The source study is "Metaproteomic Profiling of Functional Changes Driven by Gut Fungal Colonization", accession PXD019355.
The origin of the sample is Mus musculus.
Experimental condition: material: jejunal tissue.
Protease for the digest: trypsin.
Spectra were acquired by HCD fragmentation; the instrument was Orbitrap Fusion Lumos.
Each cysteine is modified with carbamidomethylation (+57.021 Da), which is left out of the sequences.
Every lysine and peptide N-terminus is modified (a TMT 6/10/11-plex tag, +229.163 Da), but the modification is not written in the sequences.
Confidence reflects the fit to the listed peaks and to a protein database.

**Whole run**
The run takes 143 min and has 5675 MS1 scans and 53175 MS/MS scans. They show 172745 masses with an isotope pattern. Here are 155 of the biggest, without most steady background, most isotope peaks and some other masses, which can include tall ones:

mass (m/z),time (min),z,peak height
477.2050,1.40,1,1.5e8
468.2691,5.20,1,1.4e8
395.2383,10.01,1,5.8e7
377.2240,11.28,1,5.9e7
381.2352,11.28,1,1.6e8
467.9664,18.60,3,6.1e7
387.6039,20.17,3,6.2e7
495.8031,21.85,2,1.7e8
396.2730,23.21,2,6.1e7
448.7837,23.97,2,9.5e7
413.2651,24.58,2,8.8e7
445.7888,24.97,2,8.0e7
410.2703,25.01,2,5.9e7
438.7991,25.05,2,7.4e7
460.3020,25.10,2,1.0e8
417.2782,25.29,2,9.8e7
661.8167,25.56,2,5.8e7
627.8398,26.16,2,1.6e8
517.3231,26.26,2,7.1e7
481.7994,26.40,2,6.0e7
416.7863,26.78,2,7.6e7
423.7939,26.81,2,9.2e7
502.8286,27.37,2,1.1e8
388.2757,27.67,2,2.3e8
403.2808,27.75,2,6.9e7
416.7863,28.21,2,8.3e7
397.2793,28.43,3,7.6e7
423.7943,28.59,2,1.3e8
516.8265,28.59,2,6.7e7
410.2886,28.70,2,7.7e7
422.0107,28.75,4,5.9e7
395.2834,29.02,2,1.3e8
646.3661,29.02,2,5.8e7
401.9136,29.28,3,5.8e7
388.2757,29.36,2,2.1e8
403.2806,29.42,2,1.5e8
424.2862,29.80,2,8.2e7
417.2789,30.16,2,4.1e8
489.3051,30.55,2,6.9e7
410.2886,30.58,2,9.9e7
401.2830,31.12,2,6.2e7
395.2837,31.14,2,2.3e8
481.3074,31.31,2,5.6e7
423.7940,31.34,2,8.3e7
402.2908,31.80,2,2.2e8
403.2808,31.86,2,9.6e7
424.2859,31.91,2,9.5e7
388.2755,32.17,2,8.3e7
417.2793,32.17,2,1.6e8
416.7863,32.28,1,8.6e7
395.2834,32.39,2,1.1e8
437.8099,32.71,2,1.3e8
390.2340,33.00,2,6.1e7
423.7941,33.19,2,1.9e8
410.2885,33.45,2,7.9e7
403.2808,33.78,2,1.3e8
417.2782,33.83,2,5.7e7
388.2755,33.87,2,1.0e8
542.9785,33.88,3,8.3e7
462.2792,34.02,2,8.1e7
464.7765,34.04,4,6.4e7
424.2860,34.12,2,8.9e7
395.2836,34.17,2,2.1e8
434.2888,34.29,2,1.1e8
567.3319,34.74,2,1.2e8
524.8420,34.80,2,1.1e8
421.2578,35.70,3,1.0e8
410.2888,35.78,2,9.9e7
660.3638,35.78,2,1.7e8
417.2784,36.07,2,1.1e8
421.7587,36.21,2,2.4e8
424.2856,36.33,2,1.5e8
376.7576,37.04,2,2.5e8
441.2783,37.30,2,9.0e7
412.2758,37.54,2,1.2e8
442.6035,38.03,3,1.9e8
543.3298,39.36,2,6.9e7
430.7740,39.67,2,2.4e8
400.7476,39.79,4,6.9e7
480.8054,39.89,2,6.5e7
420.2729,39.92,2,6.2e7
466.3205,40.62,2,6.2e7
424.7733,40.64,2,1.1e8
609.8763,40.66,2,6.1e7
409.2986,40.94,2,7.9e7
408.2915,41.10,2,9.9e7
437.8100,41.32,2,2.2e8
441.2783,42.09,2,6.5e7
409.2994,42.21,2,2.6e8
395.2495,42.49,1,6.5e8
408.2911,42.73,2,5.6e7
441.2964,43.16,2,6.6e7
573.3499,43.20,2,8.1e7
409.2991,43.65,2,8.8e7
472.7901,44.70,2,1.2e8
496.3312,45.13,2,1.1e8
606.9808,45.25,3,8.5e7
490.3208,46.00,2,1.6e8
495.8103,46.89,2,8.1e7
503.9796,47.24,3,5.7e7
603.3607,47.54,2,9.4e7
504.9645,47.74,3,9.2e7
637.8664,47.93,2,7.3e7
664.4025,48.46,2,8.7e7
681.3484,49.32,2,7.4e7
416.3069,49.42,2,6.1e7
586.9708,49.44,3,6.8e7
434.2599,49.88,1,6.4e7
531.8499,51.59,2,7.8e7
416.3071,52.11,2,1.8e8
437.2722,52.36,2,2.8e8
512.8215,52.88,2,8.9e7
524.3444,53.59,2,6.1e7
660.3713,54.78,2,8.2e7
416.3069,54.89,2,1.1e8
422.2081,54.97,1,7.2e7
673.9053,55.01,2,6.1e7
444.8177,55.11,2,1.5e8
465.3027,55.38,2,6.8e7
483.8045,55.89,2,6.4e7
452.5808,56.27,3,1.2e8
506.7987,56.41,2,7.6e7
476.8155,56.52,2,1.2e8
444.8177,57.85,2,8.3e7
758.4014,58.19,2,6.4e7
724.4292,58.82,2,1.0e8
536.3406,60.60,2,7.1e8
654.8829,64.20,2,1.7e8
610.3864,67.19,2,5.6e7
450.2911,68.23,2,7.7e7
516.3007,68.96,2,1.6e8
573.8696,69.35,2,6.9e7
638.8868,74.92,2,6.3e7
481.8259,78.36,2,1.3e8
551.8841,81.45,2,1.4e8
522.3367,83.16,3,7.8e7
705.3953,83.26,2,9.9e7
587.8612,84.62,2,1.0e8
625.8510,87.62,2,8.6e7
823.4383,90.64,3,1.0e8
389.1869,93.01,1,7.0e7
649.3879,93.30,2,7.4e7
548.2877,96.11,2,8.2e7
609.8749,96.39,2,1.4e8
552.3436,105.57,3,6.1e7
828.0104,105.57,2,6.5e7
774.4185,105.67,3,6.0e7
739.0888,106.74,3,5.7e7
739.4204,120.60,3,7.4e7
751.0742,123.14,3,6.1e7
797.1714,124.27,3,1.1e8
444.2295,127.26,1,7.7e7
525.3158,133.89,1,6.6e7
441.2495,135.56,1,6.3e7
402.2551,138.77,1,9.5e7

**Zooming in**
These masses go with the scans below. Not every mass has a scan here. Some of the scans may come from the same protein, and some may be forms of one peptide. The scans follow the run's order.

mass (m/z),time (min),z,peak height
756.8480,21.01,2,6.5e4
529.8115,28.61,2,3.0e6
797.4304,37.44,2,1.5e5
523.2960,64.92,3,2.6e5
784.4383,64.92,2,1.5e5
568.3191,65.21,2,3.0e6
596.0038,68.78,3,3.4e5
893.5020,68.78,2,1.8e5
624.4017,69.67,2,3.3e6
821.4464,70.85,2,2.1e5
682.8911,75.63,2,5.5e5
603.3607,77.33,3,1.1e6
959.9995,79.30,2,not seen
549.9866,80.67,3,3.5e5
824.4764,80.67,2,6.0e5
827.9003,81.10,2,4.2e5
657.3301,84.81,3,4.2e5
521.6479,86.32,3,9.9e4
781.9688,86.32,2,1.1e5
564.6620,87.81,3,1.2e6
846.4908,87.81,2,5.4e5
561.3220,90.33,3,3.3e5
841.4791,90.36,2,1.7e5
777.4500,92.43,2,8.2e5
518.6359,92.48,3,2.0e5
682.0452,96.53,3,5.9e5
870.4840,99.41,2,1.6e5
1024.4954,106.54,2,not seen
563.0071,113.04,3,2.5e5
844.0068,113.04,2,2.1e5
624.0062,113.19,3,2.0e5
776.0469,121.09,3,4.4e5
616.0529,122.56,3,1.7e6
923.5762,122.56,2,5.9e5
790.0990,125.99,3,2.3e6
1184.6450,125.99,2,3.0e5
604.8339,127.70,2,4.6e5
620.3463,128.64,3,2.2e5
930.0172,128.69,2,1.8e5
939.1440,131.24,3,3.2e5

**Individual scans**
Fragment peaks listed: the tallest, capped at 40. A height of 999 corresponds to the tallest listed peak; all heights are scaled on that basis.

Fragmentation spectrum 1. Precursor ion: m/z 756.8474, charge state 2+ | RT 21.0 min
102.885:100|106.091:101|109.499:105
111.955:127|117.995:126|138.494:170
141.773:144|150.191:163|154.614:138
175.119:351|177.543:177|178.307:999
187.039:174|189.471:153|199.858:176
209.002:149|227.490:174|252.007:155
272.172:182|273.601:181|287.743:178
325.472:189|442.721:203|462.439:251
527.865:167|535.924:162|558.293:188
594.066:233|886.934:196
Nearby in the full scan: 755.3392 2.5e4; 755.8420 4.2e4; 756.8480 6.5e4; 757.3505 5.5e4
First choice: unidentified

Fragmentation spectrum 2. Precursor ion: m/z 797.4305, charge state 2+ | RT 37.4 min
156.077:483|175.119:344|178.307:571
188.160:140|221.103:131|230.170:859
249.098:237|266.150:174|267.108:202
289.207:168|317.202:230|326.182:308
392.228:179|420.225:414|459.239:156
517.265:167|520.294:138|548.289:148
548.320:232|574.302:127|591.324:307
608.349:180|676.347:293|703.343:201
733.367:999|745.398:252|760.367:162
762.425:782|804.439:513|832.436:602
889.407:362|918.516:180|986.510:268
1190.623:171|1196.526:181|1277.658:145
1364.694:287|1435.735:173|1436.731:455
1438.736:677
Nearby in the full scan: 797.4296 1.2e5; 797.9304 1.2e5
First choice: SSGSQGVPGPPAPAR
Confidence: 99%
Not ruled out: n/a
Source protein: PDZ domain-containing protein GIPC2 (Gipc2, Q9Z2H7)
Peak annotations: {"175.119": "y1", "230.170": "cleaved tag", "266.150": "internal PPA", "289.207": "a1", "317.202": "b1", "326.182": "y3-NH3", "420.225": "internal PGPPA", "520.294": "a4", "548.289": "b4", "591.324": "y6-NH3", "608.349": "y6", "676.347": "b5", "733.367": "b6", "745.398": "y8-NH3", "762.425": "y8", "804.439": "a7", "832.436": "b7", "918.516": "y10", "986.510": "b9", "1190.623": "y13", "1277.658": "y14"}

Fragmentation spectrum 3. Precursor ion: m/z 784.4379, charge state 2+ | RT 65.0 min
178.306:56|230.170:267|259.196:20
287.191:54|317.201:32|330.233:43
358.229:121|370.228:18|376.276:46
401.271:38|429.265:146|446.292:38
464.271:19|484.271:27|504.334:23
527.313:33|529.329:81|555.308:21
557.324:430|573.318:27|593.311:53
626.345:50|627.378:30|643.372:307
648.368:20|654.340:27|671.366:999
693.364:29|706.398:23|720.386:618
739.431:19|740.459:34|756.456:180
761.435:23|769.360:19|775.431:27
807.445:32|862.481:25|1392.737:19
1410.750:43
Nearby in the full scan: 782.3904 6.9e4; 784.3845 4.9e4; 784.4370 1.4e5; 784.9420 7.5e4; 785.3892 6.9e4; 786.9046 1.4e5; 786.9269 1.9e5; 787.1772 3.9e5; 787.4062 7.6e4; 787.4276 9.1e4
First choice: SFELTEQQK
Confidence: 90%
Not ruled out: n/a
Source protein: Medium-chain specific acyl-CoA dehydrogenase, mitochondrial (Acadm, P45952)
Peak annotations: {"230.170": "cleaved tag", "317.201": "b1", "376.276": "y1", "464.271": "b2", "504.334": "y2", "593.311": "b3", "626.345": "y8²⁺", "706.398": "b4", "761.435": "y4", "775.431": "precursor-H2O²⁺", "807.445": "b5", "862.481": "y5"}

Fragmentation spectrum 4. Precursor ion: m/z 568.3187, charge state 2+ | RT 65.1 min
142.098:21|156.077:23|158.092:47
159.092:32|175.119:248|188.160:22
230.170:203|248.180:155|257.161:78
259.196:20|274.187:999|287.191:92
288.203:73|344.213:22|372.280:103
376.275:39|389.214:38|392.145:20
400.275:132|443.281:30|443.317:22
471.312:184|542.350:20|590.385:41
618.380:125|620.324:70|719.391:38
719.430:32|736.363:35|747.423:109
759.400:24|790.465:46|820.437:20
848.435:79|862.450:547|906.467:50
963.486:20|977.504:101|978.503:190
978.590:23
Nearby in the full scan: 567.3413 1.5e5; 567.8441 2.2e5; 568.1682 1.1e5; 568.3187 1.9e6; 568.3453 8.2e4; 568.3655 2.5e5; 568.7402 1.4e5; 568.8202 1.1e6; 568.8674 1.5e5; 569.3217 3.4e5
First choice: GIAFEDVR
Confidence: 99%
Not ruled out: n/a
Source protein: Medium-chain specific acyl-CoA dehydrogenase, mitochondrial (Acadm, P45952)
Peak annotations: {"158.092": "y1-NH3", "175.119": "y1", "230.170": "cleaved tag", "257.161": "y2-NH3", "259.196": "a1", "274.187": "y2", "287.191": "b1", "372.280": "a2", "389.214": "y3", "392.145": "internal FED", "400.275": "b2", "443.317": "a3", "471.312": "b3", "590.385": "a4", "618.380": "b4", "719.430": "a5", "736.363": "y6", "747.423": "b5", "862.450": "b6"}

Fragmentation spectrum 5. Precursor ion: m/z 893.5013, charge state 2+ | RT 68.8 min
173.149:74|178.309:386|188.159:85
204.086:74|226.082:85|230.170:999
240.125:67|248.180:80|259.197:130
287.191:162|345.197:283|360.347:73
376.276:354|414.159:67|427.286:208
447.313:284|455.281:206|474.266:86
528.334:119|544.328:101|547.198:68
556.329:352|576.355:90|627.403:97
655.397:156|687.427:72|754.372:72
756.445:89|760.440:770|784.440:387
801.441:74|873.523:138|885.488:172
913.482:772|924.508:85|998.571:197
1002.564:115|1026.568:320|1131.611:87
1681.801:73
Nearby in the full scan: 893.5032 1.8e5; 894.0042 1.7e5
First choice: GPATVEELPSEAK
Confidence: 99%
Not ruled out: n/a
Source protein: PDZ domain-containing protein GIPC2 (Gipc2, Q9Z2H7)
Peak annotations: {"230.170": "cleaved tag", "259.197": "a1", "287.191": "b1", "376.276": "y1", "427.286": "a3", "447.313": "y2", "455.281": "b3", "528.334": "a4", "556.329": "b4", "576.355": "y3", "627.403": "a5", "655.397": "b5", "756.445": "a6", "760.440": "y5", "784.440": "b6", "873.523": "y6", "885.488": "a7", "913.482": "b7", "998.571": "a8", "1002.564": "y7", "1026.568": "b8", "1131.611": "y8"}

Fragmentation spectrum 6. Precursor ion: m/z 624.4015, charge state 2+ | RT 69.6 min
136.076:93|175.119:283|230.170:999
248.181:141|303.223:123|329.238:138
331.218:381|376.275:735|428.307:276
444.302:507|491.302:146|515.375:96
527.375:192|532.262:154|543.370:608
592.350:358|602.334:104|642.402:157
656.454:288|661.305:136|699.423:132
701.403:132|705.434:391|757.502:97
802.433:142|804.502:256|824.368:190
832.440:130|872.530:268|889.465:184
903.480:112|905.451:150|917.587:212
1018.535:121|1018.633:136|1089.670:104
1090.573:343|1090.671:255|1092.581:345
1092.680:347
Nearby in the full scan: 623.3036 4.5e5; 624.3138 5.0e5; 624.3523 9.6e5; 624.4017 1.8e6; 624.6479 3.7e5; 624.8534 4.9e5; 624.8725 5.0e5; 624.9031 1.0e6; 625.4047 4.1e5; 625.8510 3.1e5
First choice: TLVITDK
Confidence: 99%
Not ruled out: n/a
Source protein: Large ribosomal subunit protein eL38 (Rpl38, Q9JJI8)
Peak annotations: {"230.170": "cleaved tag", "303.223": "a1", "331.218": "b1", "376.275": "y1", "444.302": "b2", "491.302": "y2", "515.375": "a3", "543.370": "b3", "592.350": "y3", "656.454": "b4", "705.434": "y4", "757.502": "b5", "804.502": "y5", "872.530": "b6", "917.587": "y6"}

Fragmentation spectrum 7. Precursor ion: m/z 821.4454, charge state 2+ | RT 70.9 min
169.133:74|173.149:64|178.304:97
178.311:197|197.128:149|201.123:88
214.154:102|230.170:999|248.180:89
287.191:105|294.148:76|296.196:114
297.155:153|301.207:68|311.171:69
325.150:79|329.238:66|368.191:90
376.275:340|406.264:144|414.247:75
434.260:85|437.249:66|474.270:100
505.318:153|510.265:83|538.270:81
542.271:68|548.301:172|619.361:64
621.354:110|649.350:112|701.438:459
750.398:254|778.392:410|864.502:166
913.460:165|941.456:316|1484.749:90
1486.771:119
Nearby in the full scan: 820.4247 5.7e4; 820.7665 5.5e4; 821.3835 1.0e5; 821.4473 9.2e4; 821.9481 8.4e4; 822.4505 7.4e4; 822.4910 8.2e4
First choice: GFNTEYPVEK
Confidence: 99%
Not ruled out: n/a
Source protein: Medium-chain specific acyl-CoA dehydrogenase, mitochondrial (Acadm, P45952)
Peak annotations: {"230.170": "cleaved tag", "287.191": "b1", "376.275": "y1", "406.264": "a2", "434.260": "b2", "505.318": "y2", "548.301": "b3", "621.354": "a4", "649.350": "b4", "701.438": "y4", "750.398": "a5", "778.392": "b5", "864.502": "y5", "913.460": "a6", "941.456": "b6"}

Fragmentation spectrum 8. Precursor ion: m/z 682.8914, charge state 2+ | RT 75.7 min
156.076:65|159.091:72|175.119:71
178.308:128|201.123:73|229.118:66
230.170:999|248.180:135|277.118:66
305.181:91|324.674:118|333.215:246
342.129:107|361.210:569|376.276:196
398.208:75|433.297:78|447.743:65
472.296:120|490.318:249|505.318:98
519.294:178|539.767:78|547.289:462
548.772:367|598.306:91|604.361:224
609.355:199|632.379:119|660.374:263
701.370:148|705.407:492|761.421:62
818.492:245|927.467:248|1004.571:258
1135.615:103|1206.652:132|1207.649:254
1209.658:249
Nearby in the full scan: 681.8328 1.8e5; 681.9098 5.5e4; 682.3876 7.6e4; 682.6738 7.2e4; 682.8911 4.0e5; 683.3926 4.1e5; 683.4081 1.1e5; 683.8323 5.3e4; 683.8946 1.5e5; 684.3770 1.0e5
First choice: MWITNGGK
Confidence: 99%
Not ruled out: n/a
Source protein: Medium-chain specific acyl-CoA dehydrogenase, mitochondrial (Acadm, P45952)
Peak annotations: {"159.091": "imm(W)", "230.170": "cleaved tag", "333.215": "a1", "361.210": "b1", "376.276": "y1", "433.297": "y2", "490.318": "y3", "519.294": "a2", "547.289": "b2", "604.361": "y4", "632.379": "a3", "660.374": "b3", "705.407": "y5", "761.421": "b4", "818.492": "y6", "1004.571": "y7"}

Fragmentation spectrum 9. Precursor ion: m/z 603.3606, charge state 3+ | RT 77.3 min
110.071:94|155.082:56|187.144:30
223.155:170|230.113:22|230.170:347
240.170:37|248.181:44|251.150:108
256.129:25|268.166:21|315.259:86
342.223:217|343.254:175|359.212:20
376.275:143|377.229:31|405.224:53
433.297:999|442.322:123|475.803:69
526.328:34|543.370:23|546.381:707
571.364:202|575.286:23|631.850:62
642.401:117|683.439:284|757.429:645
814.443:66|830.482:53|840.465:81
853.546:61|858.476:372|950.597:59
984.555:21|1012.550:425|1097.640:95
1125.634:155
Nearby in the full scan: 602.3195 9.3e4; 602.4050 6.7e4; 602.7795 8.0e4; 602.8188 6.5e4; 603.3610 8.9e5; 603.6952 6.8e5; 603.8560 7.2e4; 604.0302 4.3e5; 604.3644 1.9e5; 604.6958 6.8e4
First choice: IVEADTPGIHIGK
Confidence: 99%
Not ruled out: n/a
Source protein: Medium-chain specific acyl-CoA dehydrogenase, mitochondrial (Acadm, P45952)
Peak annotations: {"110.071": "imm(H)", "155.082": "internal PG", "223.155": "internal IH-CO", "230.170": "cleaved tag", "251.150": "internal IH", "256.129": "internal TPG", "268.166": "internal PGI", "315.259": "a1", "342.223": "y4²⁺", "343.254": "b1", "376.275": "y1", "405.224": "internal PGIH", "433.297": "y2", "442.322": "b2", "475.803": "y7²⁺", "526.328": "y8²⁺", "543.370": "a3", "546.381": "y3", "571.364": "b3", "631.850": "b10²⁺", "642.401": "b4", "683.439": "y4", "757.429": "b5", "830.482": "a6", "840.465": "b6-H2O", "853.546": "y6", "858.476": "b6", "950.597": "y7", "984.555": "a8", "1012.550": "b8", "1097.640": "a9", "1125.634": "b9"}

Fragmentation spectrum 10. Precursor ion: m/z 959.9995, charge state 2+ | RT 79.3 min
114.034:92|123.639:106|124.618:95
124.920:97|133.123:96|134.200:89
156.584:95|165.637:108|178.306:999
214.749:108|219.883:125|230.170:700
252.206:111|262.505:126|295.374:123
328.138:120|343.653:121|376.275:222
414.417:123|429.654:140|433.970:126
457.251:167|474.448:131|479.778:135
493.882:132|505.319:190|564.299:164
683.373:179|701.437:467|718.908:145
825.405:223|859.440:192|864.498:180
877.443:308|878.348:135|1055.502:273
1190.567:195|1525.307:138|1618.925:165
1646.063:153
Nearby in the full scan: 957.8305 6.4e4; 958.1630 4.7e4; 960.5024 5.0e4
Against scan 7, the neutral mass is about 277.11 Da heavier. Recurring here: that scan's y1, y2, y4 and y5. Shifted by that mass: scan 7's b1 to 564.299 (b4 here), b3 to 825.405 (b6 here), b5 to 1055.502 (b8 here).
First choice: GGYGFNTEYPVEK
Confidence: 99%
Not ruled out: n/a
Source protein: Medium-chain specific acyl-CoA dehydrogenase, mitochondrial (Acadm, P45952)
Peak annotations: {"230.170": "cleaved tag", "376.275": "y1", "505.319": "y2", "564.299": "b4", "701.437": "y4", "825.405": "b6", "864.498": "y5", "1055.502": "b8"}

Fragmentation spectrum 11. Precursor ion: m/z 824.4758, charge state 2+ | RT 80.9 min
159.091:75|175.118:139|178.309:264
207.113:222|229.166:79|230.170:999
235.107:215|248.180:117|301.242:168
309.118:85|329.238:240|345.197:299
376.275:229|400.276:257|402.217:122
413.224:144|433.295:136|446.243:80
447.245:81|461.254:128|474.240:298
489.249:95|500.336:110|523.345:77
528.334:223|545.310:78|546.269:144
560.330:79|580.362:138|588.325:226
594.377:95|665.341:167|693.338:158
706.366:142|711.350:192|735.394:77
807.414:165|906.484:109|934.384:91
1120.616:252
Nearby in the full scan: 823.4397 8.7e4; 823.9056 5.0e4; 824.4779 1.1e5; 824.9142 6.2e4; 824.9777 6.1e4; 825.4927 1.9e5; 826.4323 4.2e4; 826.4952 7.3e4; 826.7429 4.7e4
First choice: VAQPGGDTIFGK
Confidence: 99%
Not ruled out: n/a
Source protein: Adenosine 5'-monophosphoramidase HINT1 (Hint1, P70349)
Peak annotations: {"230.170": "cleaved tag", "301.242": "a1", "329.238": "b1", "376.275": "y1", "400.276": "b2", "433.295": "y2", "500.336": "a3", "528.334": "b3", "580.362": "y3", "1120.616": "y9"}

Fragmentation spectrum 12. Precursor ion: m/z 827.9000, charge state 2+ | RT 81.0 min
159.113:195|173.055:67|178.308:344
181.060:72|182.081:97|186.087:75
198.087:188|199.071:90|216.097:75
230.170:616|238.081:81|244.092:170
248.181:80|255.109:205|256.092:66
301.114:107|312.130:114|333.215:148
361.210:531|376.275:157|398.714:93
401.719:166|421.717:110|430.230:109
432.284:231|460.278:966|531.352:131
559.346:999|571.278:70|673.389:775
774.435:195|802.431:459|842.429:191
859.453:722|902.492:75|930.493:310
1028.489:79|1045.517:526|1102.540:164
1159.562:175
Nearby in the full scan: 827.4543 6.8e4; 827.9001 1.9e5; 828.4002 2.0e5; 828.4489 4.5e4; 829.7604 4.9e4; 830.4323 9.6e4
First choice: MVVNEGADGGQSVY
Confidence: 99%
Not ruled out: n/a
Source protein: Adenosine 5'-monophosphoramidase HINT1 (Hint1, P70349)
Peak annotations: {"173.055": "internal DG", "182.081": "y1", "186.087": "internal GQ", "198.087": "internal QS-H2O", "216.097": "internal QS", "230.170": "cleaved tag", "244.092": "internal NE", "301.114": "internal NEG", "333.215": "a1", "361.210": "b1", "432.284": "a2", "460.278": "b2", "531.352": "a3", "559.346": "b3", "673.389": "b4", "774.435": "a5", "802.431": "b5", "842.429": "b6-NH3", "859.453": "b6", "902.492": "a7", "930.493": "b7", "1028.489": "b8-NH3", "1045.517": "b8", "1102.540": "b9", "1159.562": "b10"}

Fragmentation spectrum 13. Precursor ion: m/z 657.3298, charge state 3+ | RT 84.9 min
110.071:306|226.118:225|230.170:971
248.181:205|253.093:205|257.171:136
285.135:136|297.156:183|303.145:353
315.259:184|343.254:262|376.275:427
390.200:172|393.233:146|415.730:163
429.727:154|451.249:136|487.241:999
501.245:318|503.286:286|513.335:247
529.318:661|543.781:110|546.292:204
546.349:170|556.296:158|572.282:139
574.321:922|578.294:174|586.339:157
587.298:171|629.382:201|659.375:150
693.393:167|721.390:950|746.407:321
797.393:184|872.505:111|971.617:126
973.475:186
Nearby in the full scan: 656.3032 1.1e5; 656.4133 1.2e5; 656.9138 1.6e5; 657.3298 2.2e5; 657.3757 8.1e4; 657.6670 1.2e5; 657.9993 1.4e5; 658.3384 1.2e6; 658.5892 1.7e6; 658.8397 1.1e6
First choice: CLAFHDISPQAPTHF
Confidence: 99%
Not ruled out: n/a
Source protein: Adenosine 5'-monophosphoramidase HINT1 (Hint1, P70349)
Peak annotations: {"110.071": "imm(H)", "226.118": "internal PQ", "230.170": "cleaved tag", "253.093": "internal HD", "285.135": "y2-H2O", "297.156": "internal PQA", "303.145": "y2", "390.200": "b1", "429.727": "b5²⁺", "487.241": "b6²⁺", "501.245": "y4", "503.286": "b2", "543.781": "b7²⁺", "572.282": "y5", "574.321": "b3", "578.294": "b8-H2O²⁺", "587.298": "b8²⁺", "693.393": "a4", "721.390": "b4", "797.393": "y7", "973.475": "b6"}

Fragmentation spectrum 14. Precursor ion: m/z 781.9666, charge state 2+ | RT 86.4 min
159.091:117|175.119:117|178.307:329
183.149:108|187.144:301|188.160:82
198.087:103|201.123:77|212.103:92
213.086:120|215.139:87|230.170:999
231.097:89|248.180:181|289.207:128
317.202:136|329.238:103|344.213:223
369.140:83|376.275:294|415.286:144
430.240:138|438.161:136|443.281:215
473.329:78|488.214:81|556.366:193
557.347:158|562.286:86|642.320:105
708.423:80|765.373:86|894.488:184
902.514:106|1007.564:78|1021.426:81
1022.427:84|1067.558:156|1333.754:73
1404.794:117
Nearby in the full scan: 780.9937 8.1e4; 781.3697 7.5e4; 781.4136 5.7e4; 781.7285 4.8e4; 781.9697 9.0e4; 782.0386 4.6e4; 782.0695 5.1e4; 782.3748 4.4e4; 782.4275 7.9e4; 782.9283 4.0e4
First choice: NVLIGEGAGFK
Confidence: 99%
Not ruled out: n/a
Source protein: Medium-chain specific acyl-CoA dehydrogenase, mitochondrial (Acadm, P45952)
Peak annotations: {"230.170": "cleaved tag", "344.213": "b1", "376.275": "y1", "415.286": "a2", "443.281": "b2", "556.366": "b3", "708.423": "y5", "894.488": "y7", "1007.564": "y8"}

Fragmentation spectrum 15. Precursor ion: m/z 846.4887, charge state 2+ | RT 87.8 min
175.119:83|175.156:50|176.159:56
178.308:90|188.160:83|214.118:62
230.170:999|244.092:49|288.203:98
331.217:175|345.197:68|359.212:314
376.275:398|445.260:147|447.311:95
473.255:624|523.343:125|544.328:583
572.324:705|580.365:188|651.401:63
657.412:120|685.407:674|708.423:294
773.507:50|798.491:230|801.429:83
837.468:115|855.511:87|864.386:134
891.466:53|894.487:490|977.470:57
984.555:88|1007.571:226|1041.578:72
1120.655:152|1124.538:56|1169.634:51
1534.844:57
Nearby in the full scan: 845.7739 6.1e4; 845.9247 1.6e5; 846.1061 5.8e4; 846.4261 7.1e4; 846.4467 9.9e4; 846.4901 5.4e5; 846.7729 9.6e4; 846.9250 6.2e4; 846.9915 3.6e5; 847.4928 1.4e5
Compared with scan 14, the neutral mass is about 129.04 Da heavier. The peaks in common include that scan's y1, y5, y7 and y8. Shifted by that mass: that scan's b1 to 473.255 (b2 here), b2 to 572.324 (b3 here), b3 to 685.407 (b4 here).
First choice: ENVLIGEGAGFK
Confidence: 99%
Not ruled out: n/a
Source protein: Medium-chain specific acyl-CoA dehydrogenase, mitochondrial (Acadm, P45952)
Peak annotations: {"214.118": "internal NV", "230.170": "cleaved tag", "244.092": "internal GEG", "331.217": "a1", "359.212": "b1", "376.275": "y1", "445.260": "a2", "473.255": "b2", "523.343": "y2", "544.328": "a3", "572.324": "b3", "580.365": "y3", "651.401": "y4", "657.412": "a4", "685.407": "b4", "708.423": "y5", "798.491": "b5", "837.468": "y6", "855.511": "b6", "894.487": "y7", "984.555": "b7", "1007.571": "y8", "1041.578": "b8", "1120.655": "y9", "1169.634": "b10"}

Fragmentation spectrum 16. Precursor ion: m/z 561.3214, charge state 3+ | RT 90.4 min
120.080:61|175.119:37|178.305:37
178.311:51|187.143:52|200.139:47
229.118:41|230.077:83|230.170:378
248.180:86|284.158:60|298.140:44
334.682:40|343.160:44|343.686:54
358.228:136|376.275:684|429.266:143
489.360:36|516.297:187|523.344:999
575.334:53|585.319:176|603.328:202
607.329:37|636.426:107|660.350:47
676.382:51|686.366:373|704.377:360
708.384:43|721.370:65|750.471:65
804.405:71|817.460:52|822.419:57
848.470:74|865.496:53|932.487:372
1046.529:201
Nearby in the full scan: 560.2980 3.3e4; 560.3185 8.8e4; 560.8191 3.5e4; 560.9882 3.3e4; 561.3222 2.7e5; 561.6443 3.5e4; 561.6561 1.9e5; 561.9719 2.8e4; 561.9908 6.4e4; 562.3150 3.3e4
First choice: QASSTLDNLFK
Confidence: 99%
Not ruled out: n/a
Source protein: a variant or close relative of Protein S100-G (S100g, P97816)
Peak annotations: {"120.080": "imm(F)", "229.118": "internal LD", "230.077": "internal DN", "230.170": "cleaved tag", "343.160": "internal LDN", "358.228": "b1", "376.275": "y1", "429.266": "b2", "516.297": "b3", "523.344": "y2", "575.334": "a4", "585.319": "b4-H2O", "603.328": "b4", "636.426": "y3", "676.382": "a5", "686.366": "b5-H2O", "704.377": "b5", "750.471": "y4", "817.460": "b6", "848.470": "y5-NH3", "865.496": "y5", "932.487": "b7", "1046.529": "b8"}

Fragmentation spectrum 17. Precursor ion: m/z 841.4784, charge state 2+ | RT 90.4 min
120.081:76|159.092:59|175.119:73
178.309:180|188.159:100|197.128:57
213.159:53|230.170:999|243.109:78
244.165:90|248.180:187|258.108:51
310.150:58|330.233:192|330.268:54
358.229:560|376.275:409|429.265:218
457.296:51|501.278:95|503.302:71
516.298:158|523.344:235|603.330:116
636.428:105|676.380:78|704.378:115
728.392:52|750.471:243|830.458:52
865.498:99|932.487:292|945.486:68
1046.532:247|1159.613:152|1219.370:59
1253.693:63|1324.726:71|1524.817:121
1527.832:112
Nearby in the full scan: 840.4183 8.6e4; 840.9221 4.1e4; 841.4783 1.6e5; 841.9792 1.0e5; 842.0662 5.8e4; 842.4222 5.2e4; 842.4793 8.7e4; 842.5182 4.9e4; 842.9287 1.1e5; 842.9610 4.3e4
The same neutral mass as scan 16, in a different charge state and at about the same time. The peaks in common include scan 16's b5, b7, b8, y1, y2, y3, y4 and y5.
First choice: QASSTLDNLFK
Confidence: 99%
Not ruled out: n/a
Source protein: a variant or close relative of Protein S100-G (S100g, P97816)
Peak annotations: {"120.081": "imm(F)", "230.170": "cleaved tag", "330.233": "a1", "358.229": "b1", "376.275": "y1", "429.265": "b2", "516.298": "b3", "523.344": "y2", "603.330": "b4", "636.428": "y3", "676.380": "a5", "704.378": "b5", "750.471": "y4", "865.498": "y5", "932.487": "b7", "1046.532": "b8", "1159.613": "b9", "1253.693": "y9", "1324.726": "y10"}

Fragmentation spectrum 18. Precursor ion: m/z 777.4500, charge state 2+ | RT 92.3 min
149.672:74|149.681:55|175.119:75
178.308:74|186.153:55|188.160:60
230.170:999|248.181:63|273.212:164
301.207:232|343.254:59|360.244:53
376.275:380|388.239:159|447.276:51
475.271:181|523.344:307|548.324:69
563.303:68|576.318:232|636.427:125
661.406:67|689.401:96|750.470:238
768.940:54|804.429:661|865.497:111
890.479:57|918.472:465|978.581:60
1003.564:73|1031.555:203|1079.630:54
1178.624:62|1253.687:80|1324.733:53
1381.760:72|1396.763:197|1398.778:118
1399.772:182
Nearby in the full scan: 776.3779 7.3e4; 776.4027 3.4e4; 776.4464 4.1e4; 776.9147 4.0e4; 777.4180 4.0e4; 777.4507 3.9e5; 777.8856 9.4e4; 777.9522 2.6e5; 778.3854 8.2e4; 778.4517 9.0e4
Against scan 17, this peptide measures about 128.06 Da lighter. Shared peaks include that scan's y1, y2, y3, y4, y5 and y9. Moved by the same mass: that scan's b2 to 301.207 (b1 here), b3 to 388.239 (b2 here), b4 to 475.271 (b3 here), b5 to 576.318 (b4 here), b7 to 804.429 (b6 here).
First choice: ASSTLDNLFK
Confidence: 99%
Not ruled out: n/a
Source protein: Protein S100-G (S100g, P97816)
Peak annotations: {"230.170": "cleaved tag", "273.212": "a1", "301.207": "b1", "360.244": "a2", "376.275": "y1", "388.239": "b2", "447.276": "a3", "475.271": "b3", "523.344": "y2", "548.324": "a4", "576.318": "b4", "636.427": "y3", "661.406": "a5", "689.401": "b5", "750.470": "y4", "768.940": "precursor-NH3²⁺", "804.429": "b6", "865.497": "y5", "890.479": "a7", "918.472": "b7", "978.581": "y6", "1003.564": "a8", "1031.555": "b8", "1079.630": "y7", "1178.624": "b9", "1253.687": "y9"}

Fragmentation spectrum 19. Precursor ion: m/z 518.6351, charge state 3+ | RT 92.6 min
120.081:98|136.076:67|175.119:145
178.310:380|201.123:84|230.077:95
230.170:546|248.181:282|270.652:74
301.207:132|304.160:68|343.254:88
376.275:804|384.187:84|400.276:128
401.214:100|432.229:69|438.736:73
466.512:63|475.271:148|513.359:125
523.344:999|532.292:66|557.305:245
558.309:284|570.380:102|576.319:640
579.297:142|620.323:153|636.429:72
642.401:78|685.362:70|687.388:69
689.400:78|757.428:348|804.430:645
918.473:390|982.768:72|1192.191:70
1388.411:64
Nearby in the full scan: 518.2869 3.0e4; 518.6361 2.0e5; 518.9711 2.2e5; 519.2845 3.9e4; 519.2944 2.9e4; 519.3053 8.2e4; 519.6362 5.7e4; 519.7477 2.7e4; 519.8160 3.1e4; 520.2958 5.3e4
The same neutral mass as scan 18, in a different charge state and at about the same time. The peaks in common include scan 18's b3, b4, b5, b6, b7, y1, y2 and y3.
First choice: ASSTLDNLFK
Confidence: 99%
Not ruled out: n/a
Source protein: Protein S100-G (S100g, P97816)
Peak annotations: {"120.081": "imm(F)", "230.077": "internal DN", "230.170": "cleaved tag", "301.207": "b1", "376.275": "y1", "475.271": "b3", "523.344": "y2", "558.309": "b4-H2O", "576.319": "b4", "636.429": "y3", "689.400": "b5", "804.430": "b6", "918.473": "b7"}

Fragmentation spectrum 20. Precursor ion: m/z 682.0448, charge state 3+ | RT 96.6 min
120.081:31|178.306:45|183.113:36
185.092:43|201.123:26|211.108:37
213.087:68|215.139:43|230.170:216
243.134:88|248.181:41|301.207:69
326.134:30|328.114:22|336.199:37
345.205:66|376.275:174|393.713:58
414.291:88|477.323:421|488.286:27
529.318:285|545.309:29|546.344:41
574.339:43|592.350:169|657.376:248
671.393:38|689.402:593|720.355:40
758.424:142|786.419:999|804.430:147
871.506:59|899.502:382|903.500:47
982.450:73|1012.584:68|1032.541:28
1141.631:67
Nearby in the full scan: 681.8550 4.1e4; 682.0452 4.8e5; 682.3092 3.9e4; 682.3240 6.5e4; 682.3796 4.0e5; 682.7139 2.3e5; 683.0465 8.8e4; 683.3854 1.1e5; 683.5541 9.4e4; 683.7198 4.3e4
First choice: ALDQEIIEVDPDTK
Confidence: 99%
Not ruled out: n/a
Source protein: Small ribosomal subunit protein eS17 (Rps17, P63276)
Peak annotations: {"185.092": "internal DP-CO", "213.087": "internal DP", "215.139": "internal EI-CO", "230.170": "cleaved tag", "243.134": "internal EI", "301.207": "b1", "328.114": "internal DPD", "336.199": "y4-H2O²⁺", "345.205": "y4²⁺", "376.275": "y1", "393.713": "y5-H2O²⁺", "414.291": "b2", "477.323": "y2", "529.318": "b3", "574.339": "y3-H2O", "592.350": "y3", "657.376": "b4", "671.393": "y4-H2O", "689.402": "y4", "758.424": "a5", "786.419": "b5", "804.430": "y5", "871.506": "a6", "899.502": "b6", "903.500": "y6", "1012.584": "b7", "1032.541": "y7", "1141.631": "b8"}

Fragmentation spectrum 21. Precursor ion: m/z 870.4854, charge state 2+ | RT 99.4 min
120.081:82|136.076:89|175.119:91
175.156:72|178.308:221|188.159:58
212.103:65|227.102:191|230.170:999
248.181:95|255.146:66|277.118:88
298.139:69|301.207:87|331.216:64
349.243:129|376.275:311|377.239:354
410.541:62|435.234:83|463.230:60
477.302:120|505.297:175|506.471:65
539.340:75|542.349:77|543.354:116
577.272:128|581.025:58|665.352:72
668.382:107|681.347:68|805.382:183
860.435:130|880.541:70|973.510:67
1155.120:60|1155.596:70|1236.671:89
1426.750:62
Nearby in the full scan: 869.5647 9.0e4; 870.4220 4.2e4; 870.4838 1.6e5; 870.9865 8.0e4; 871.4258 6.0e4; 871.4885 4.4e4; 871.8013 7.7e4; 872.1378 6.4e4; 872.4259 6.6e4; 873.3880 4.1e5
First choice: FQPEELVEYK
Confidence: 99%
Not ruled out: n/a
Source protein: Nucleoside diphosphate kinase A (Nme1, P15532)
Peak annotations: {"120.081": "imm(F)", "136.076": "imm(Y)", "230.170": "cleaved tag", "349.243": "a1", "376.275": "y1", "377.239": "b1", "477.302": "a2", "505.297": "b2", "539.340": "y2", "668.382": "y3", "860.435": "b5", "880.541": "y5", "973.510": "b6"}

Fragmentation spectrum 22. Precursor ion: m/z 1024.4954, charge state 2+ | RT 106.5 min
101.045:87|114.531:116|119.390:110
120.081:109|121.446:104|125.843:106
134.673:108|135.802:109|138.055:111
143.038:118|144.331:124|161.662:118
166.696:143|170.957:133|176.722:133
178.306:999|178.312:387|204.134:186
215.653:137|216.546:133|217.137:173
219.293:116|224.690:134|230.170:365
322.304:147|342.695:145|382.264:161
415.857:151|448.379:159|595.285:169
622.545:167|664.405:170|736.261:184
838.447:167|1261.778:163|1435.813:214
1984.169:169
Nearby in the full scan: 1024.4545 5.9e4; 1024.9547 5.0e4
First choice: no peptide assigned

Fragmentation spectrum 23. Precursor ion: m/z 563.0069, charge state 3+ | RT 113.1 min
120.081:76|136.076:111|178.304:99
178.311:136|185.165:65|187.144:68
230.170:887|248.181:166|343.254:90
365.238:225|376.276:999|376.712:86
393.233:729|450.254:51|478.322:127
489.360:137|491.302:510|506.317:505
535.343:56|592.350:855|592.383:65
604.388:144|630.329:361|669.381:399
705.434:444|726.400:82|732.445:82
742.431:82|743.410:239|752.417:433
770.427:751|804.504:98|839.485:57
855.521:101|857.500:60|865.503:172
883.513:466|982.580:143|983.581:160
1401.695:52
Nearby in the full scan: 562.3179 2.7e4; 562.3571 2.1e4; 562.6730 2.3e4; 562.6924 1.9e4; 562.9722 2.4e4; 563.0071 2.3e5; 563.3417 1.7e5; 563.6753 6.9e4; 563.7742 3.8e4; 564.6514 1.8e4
Compared with scan 6, the neutral mass is about 439.21 Da heavier. Recurring here: that scan's y1, y2, y3, y4 and y5. Shifted by that mass: that scan's b1 to 770.427 (b4 here), b2 to 883.513 (b5 here), b3 to 982.580 (b6 here).
First choice: YLYTLVITDK
Confidence: 99%
Not ruled out: n/a
Source protein: Large ribosomal subunit protein eL38 (Rpl38, Q9JJI8)
Peak annotations: {"136.076": "imm(Y)", "230.170": "cleaved tag", "365.238": "a1", "376.276": "y1", "393.233": "b1", "478.322": "a2", "491.302": "y2", "506.317": "b2", "592.350": "y3", "669.381": "b3", "705.434": "y4", "742.431": "a4", "752.417": "b4-H2O", "770.427": "b4", "804.504": "y5", "855.521": "a5", "865.503": "b5-H2O", "883.513": "b5", "982.580": "b6", "983.581": "b6+i"}

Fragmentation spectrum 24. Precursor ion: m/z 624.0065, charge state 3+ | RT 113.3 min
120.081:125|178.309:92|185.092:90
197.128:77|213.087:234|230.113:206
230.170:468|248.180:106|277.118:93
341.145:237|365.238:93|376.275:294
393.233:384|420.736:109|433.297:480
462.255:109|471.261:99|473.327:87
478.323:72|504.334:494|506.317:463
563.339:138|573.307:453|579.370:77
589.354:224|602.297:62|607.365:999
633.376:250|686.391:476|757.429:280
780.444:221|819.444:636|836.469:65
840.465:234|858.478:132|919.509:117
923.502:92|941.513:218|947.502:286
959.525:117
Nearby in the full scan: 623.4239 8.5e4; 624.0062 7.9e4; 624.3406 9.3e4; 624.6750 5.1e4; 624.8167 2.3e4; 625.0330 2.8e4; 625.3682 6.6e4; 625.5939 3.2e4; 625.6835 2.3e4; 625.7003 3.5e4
First choice: DIDLATTMFEAGK
Confidence: 99%
Not ruled out: n/a
Source protein: PDZ domain-containing protein GIPC2 (Gipc2, Q9Z2H7)
Peak annotations: {"120.081": "imm(F)", "230.170": "cleaved tag", "376.275": "y1", "433.297": "y2", "504.334": "y3", "573.307": "b3", "633.376": "y4", "686.391": "b4", "757.429": "b5", "780.444": "y5", "840.465": "b6-H2O", "858.478": "b6", "941.513": "b7-H2O", "959.525": "b7"}

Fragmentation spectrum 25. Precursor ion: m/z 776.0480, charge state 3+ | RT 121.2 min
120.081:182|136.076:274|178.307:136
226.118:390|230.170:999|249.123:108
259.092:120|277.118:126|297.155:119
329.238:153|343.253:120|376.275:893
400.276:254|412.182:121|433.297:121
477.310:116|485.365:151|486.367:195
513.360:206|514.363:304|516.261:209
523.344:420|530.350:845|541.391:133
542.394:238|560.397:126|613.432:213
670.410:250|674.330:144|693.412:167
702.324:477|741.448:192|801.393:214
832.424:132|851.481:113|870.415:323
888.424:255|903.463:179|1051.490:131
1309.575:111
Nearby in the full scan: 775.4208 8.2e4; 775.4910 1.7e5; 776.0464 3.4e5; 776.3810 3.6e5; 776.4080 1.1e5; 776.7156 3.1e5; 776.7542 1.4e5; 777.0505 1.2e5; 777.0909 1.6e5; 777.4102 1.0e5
First choice: NGDGEVSYEEFEAFFK
Confidence: 99%
Not ruled out: n/a
Source protein: Protein S100-G (S100g, P97816)
Peak annotations: {"120.081": "imm(F)", "136.076": "imm(Y)", "230.170": "cleaved tag", "376.275": "y1", "516.261": "b3", "523.344": "y2", "670.410": "y3", "674.330": "a5", "702.324": "b5", "741.448": "y4", "801.393": "b6", "870.415": "b7-H2O", "888.424": "b7", "1051.490": "b8", "1309.575": "b10"}

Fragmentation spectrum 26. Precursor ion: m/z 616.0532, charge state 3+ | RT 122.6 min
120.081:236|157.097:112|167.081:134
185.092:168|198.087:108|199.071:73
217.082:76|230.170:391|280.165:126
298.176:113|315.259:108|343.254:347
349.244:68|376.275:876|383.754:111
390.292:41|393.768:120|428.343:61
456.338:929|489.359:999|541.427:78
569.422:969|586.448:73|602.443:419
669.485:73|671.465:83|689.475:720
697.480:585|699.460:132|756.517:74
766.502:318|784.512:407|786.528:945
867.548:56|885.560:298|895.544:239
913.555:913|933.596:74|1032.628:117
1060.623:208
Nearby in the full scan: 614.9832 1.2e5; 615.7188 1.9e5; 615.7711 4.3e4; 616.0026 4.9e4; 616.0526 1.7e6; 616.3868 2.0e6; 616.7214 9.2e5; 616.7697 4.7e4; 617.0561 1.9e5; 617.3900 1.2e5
First choice: LLIQSEFPSLLK
Confidence: 99%
Not ruled out: n/a
Source protein: Protein S100-G (S100g, P97816)
Peak annotations: {"120.081": "imm(F)", "157.097": "internal PS-CO", "167.081": "internal PS-H2O", "185.092": "internal PS", "199.071": "internal SE-H2O", "217.082": "internal SE", "230.170": "cleaved tag", "280.165": "internal PSL-H2O", "298.176": "internal PSL", "315.259": "a1", "343.254": "b1", "376.275": "y1", "393.768": "y5²⁺", "428.343": "a2", "456.338": "b2", "489.359": "y2", "541.427": "a3", "569.422": "b3", "602.443": "y3", "669.485": "a4", "671.465": "y4-H2O", "689.475": "y4", "697.480": "b4", "756.517": "a5", "766.502": "b5-H2O", "784.512": "b5", "786.528": "y5", "885.560": "a6", "895.544": "b6-H2O", "913.555": "b6", "933.596": "y6", "1032.628": "a7", "1060.623": "b7"}

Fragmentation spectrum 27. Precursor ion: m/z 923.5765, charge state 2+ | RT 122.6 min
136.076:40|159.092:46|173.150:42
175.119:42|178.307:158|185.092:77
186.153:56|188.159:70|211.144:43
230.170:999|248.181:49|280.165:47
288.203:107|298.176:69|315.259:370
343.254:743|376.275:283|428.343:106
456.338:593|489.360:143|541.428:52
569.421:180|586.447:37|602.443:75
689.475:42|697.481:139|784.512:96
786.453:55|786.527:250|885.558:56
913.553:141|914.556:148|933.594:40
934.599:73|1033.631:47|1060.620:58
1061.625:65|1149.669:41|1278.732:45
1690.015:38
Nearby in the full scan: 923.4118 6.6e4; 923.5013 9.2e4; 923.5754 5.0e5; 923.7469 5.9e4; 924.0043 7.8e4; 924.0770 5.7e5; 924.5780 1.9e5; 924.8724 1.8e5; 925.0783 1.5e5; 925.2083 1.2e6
The same neutral mass as scan 26, at another charge and at about the same time. The peaks in common include that scan's b6, b7, y1, y2, y3, y4, y5 and y6.
First choice: LLIQSEFPSLLK
Confidence: 99%
Not ruled out: n/a
Source protein: Protein S100-G (S100g, P97816)
Peak annotations: {"185.092": "internal PS", "230.170": "cleaved tag", "280.165": "internal PSL-H2O", "298.176": "internal PSL", "315.259": "a1", "343.254": "b1", "376.275": "y1", "428.343": "a2", "456.338": "b2", "489.360": "y2", "541.428": "a3", "569.421": "b3", "602.443": "y3", "689.475": "y4", "697.481": "b4", "784.512": "b5", "786.527": "y5", "885.558": "a6", "913.553": "b6", "914.556": "b6+i", "933.594": "y6", "1060.620": "b7", "1061.625": "b7+i", "1149.669": "y8"}

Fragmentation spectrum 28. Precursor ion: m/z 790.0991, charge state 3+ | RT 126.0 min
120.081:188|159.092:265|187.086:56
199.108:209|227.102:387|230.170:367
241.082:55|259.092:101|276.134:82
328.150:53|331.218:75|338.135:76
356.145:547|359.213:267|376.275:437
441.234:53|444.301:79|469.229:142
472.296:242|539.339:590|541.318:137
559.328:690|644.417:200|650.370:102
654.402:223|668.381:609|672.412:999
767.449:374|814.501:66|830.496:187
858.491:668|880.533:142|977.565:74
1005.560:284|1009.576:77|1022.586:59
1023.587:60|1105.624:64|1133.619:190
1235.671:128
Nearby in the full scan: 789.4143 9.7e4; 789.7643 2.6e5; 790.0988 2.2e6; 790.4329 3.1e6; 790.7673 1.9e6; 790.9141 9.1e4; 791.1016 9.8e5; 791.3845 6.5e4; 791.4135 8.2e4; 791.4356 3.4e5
Compared with scan 21, this peptide measures about 628.32 Da heavier. Shared peaks include that scan's y1, y2, y3 and y5. Moved by the same mass: that scan's b1 to 1005.560 (b6 here), b2 to 1133.619 (b7 here).
First choice: EISLWFQPEELVEYK
Confidence: 99%
Not ruled out: n/a
Source protein: Nucleoside diphosphate kinase A (Nme1, P15532)
Peak annotations: {"120.081": "imm(F)", "159.092": "imm(W)", "199.108": "internal PE-CO", "227.102": "internal PE", "230.170": "cleaved tag", "241.082": "internal EE-H2O", "259.092": "internal EE", "276.134": "internal FQ", "331.218": "a1", "338.135": "internal PEE-H2O", "356.145": "internal PEE", "359.213": "b1", "376.275": "y1", "444.301": "a2", "469.229": "internal PEEL", "472.296": "b2", "539.339": "y2", "541.318": "b3-H2O", "559.328": "b3", "644.417": "a4", "650.370": "y3-H2O", "654.402": "b4-H2O", "668.381": "y3", "672.412": "b4", "767.449": "y4", "830.496": "a5", "858.491": "b5", "880.533": "y5", "977.565": "a6", "1005.560": "b6", "1009.576": "y6", "1105.624": "a7", "1133.619": "b7", "1235.671": "y8"}

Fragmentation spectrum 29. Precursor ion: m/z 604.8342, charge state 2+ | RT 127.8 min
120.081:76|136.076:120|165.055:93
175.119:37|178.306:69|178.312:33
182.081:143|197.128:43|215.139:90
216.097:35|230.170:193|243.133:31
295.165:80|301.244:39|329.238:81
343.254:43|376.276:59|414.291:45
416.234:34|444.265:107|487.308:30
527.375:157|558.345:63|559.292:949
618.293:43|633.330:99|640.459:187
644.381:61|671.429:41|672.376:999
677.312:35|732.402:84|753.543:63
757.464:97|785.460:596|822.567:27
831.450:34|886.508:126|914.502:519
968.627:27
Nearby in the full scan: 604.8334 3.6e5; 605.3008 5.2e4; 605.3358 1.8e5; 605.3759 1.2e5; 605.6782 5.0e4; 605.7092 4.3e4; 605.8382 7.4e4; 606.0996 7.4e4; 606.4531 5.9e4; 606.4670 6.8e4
First choice: VDDLLELY
Confidence: 99%
Not ruled out: n/a
Source protein: PDZ domain-containing protein GIPC2 (Gipc2, Q9Z2H7)
Peak annotations: {"136.076": "imm(Y)", "182.081": "y1", "215.139": "internal LE-CO", "230.170": "cleaved tag", "243.133": "internal LE", "295.165": "y2", "301.244": "a1", "329.238": "b1", "444.265": "b2", "559.292": "b3", "644.381": "a4", "672.376": "b4", "757.464": "a5", "785.460": "b5", "886.508": "a6", "914.502": "b6"}

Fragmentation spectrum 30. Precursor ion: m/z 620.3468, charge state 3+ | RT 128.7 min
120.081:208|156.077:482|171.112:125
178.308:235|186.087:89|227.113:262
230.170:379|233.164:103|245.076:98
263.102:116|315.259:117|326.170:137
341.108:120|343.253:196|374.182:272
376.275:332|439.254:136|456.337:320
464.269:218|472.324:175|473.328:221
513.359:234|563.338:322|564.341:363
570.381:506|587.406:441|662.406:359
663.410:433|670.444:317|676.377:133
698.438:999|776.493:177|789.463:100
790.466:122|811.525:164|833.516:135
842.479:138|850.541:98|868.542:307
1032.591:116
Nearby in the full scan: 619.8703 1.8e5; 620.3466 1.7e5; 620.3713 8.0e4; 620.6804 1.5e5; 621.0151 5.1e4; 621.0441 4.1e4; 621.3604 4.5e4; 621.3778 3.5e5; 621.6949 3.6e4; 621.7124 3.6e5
First choice: LLGGQLGLEDFIFAH
Confidence: 95%
Not ruled out: n/a
Source protein: PDZ domain-containing protein GIPC2 (Gipc2, Q9Z2H7) (or a close relative)
Peak annotations: {"120.081": "imm(F)", "156.077": "y1", "171.112": "internal LG", "186.087": "internal GQ", "227.113": "y2", "230.170": "cleaved tag", "245.076": "internal ED", "263.102": "internal DF", "315.259": "a1", "343.253": "b1", "374.182": "y3", "456.337": "b2", "513.359": "b3", "570.381": "b4", "670.444": "a5", "698.438": "b5", "811.525": "b6", "850.541": "b7-H2O", "868.542": "b7"}

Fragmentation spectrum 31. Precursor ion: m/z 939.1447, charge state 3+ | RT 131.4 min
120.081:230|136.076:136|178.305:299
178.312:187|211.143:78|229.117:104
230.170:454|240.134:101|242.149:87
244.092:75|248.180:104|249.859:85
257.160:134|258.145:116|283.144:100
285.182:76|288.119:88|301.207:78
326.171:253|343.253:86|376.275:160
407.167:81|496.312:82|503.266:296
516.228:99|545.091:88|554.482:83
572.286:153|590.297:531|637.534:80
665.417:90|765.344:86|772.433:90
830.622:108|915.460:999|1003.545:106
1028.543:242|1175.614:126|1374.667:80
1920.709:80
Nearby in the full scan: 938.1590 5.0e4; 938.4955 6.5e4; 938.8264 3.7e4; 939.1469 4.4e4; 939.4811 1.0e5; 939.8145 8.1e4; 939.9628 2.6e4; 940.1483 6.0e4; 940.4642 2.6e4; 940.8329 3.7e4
First choice: unassigned

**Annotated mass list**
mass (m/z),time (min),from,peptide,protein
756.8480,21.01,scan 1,not assigned,-
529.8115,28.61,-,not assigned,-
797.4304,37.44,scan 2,SSGSQGVPGPPAPAR,Gipc2
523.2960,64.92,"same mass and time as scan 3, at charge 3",SFELTEQQK,Acadm
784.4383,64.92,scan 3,SFELTEQQK,Acadm
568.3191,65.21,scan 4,GIAFEDVR,Acadm
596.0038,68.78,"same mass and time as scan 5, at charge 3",GPATVEELPSEAK,Gipc2
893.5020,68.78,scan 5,GPATVEELPSEAK,Gipc2
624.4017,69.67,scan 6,TLVITDK,Rpl38
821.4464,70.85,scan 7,GFNTEYPVEK,Acadm
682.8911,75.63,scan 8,MWITNGGK,Acadm
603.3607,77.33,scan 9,IVEADTPGIHIGK,Acadm
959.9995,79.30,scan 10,GGYGFNTEYPVEK,Acadm
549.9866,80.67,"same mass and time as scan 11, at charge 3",VAQPGGDTIFGK,Hint1
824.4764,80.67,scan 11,VAQPGGDTIFGK,Hint1
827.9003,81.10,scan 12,MVVNEGADGGQSVY,Hint1
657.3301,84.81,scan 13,CLAFHDISPQAPTHF,Hint1
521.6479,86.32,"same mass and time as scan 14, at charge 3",NVLIGEGAGFK,Acadm
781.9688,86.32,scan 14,NVLIGEGAGFK,Acadm
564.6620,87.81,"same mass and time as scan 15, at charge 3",ENVLIGEGAGFK,Acadm
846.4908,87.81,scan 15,ENVLIGEGAGFK,Acadm
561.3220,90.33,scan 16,QASSTLDNLFK,a variant or close relative of S100g
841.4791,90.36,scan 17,QASSTLDNLFK,a variant or close relative of S100g
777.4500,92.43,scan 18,ASSTLDNLFK,S100g
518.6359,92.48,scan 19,ASSTLDNLFK,S100g
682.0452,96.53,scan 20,ALDQEIIEVDPDTK,Rps17
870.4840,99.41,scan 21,FQPEELVEYK,Nme1
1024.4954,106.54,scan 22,not assigned,-
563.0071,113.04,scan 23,YLYTLVITDK,Rpl38
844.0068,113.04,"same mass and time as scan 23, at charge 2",YLYTLVITDK,Rpl38
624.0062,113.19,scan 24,DIDLATTMFEAGK,Gipc2
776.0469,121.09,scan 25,NGDGEVSYEEFEAFFK,S100g
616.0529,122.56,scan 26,LLIQSEFPSLLK,S100g
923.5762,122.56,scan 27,LLIQSEFPSLLK,S100g
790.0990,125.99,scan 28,EISLWFQPEELVEYK,Nme1
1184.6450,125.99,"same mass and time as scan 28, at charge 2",EISLWFQPEELVEYK,Nme1
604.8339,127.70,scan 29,VDDLLELY,Gipc2
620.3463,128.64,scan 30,LLGGQLGLEDFIFAH,Gipc2 (or a close relative)
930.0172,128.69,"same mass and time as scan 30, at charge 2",LLGGQLGLEDFIFAH,Gipc2 (or a close relative)
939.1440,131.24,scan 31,not assigned,-

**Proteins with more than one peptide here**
- Scans 2, 5, 24, 29 and 30: 5 peptides of PDZ domain-containing protein GIPC2 (Gipc2, Q9Z2H7). These scans cover residues 26-40, 96-110, 231-243, 250-257 and 262-274 of its 314 residues. 1 of the peptides could also come from a close relative.
- Scans 3, 4, 7, 8, 9, 10, 14 and 15: 8 peptides of Medium-chain specific acyl-CoA dehydrogenase, mitochondrial (Acadm, P45952). These scans cover residues 38-46, 190-197, 223-235, 249-256, 260-271 and 377-389 of its 421 residues.
- Scans 6 and 23: 2 peptides of Large ribosomal subunit protein eL38 (Rpl38, Q9JJI8). These scans cover residues 41-50 of its 70 residues.
- Scans 11, 12 and 13: 3 peptides of Adenosine 5'-monophosphoramidase HINT1 (Hint1, P70349). These scans cover residues 10-21, 38-52 and 96-109 of its 126 residues.
- Scans 16, 17, 18, 19, 25, 26 and 27: 4 peptides of Protein S100-G (S100g, P97816) or of its close relatives.
- Scans 21 and 28: 2 peptides of Nucleoside diphosphate kinase A (Nme1, P15532). These scans cover residues 129-143 of its 152 residues.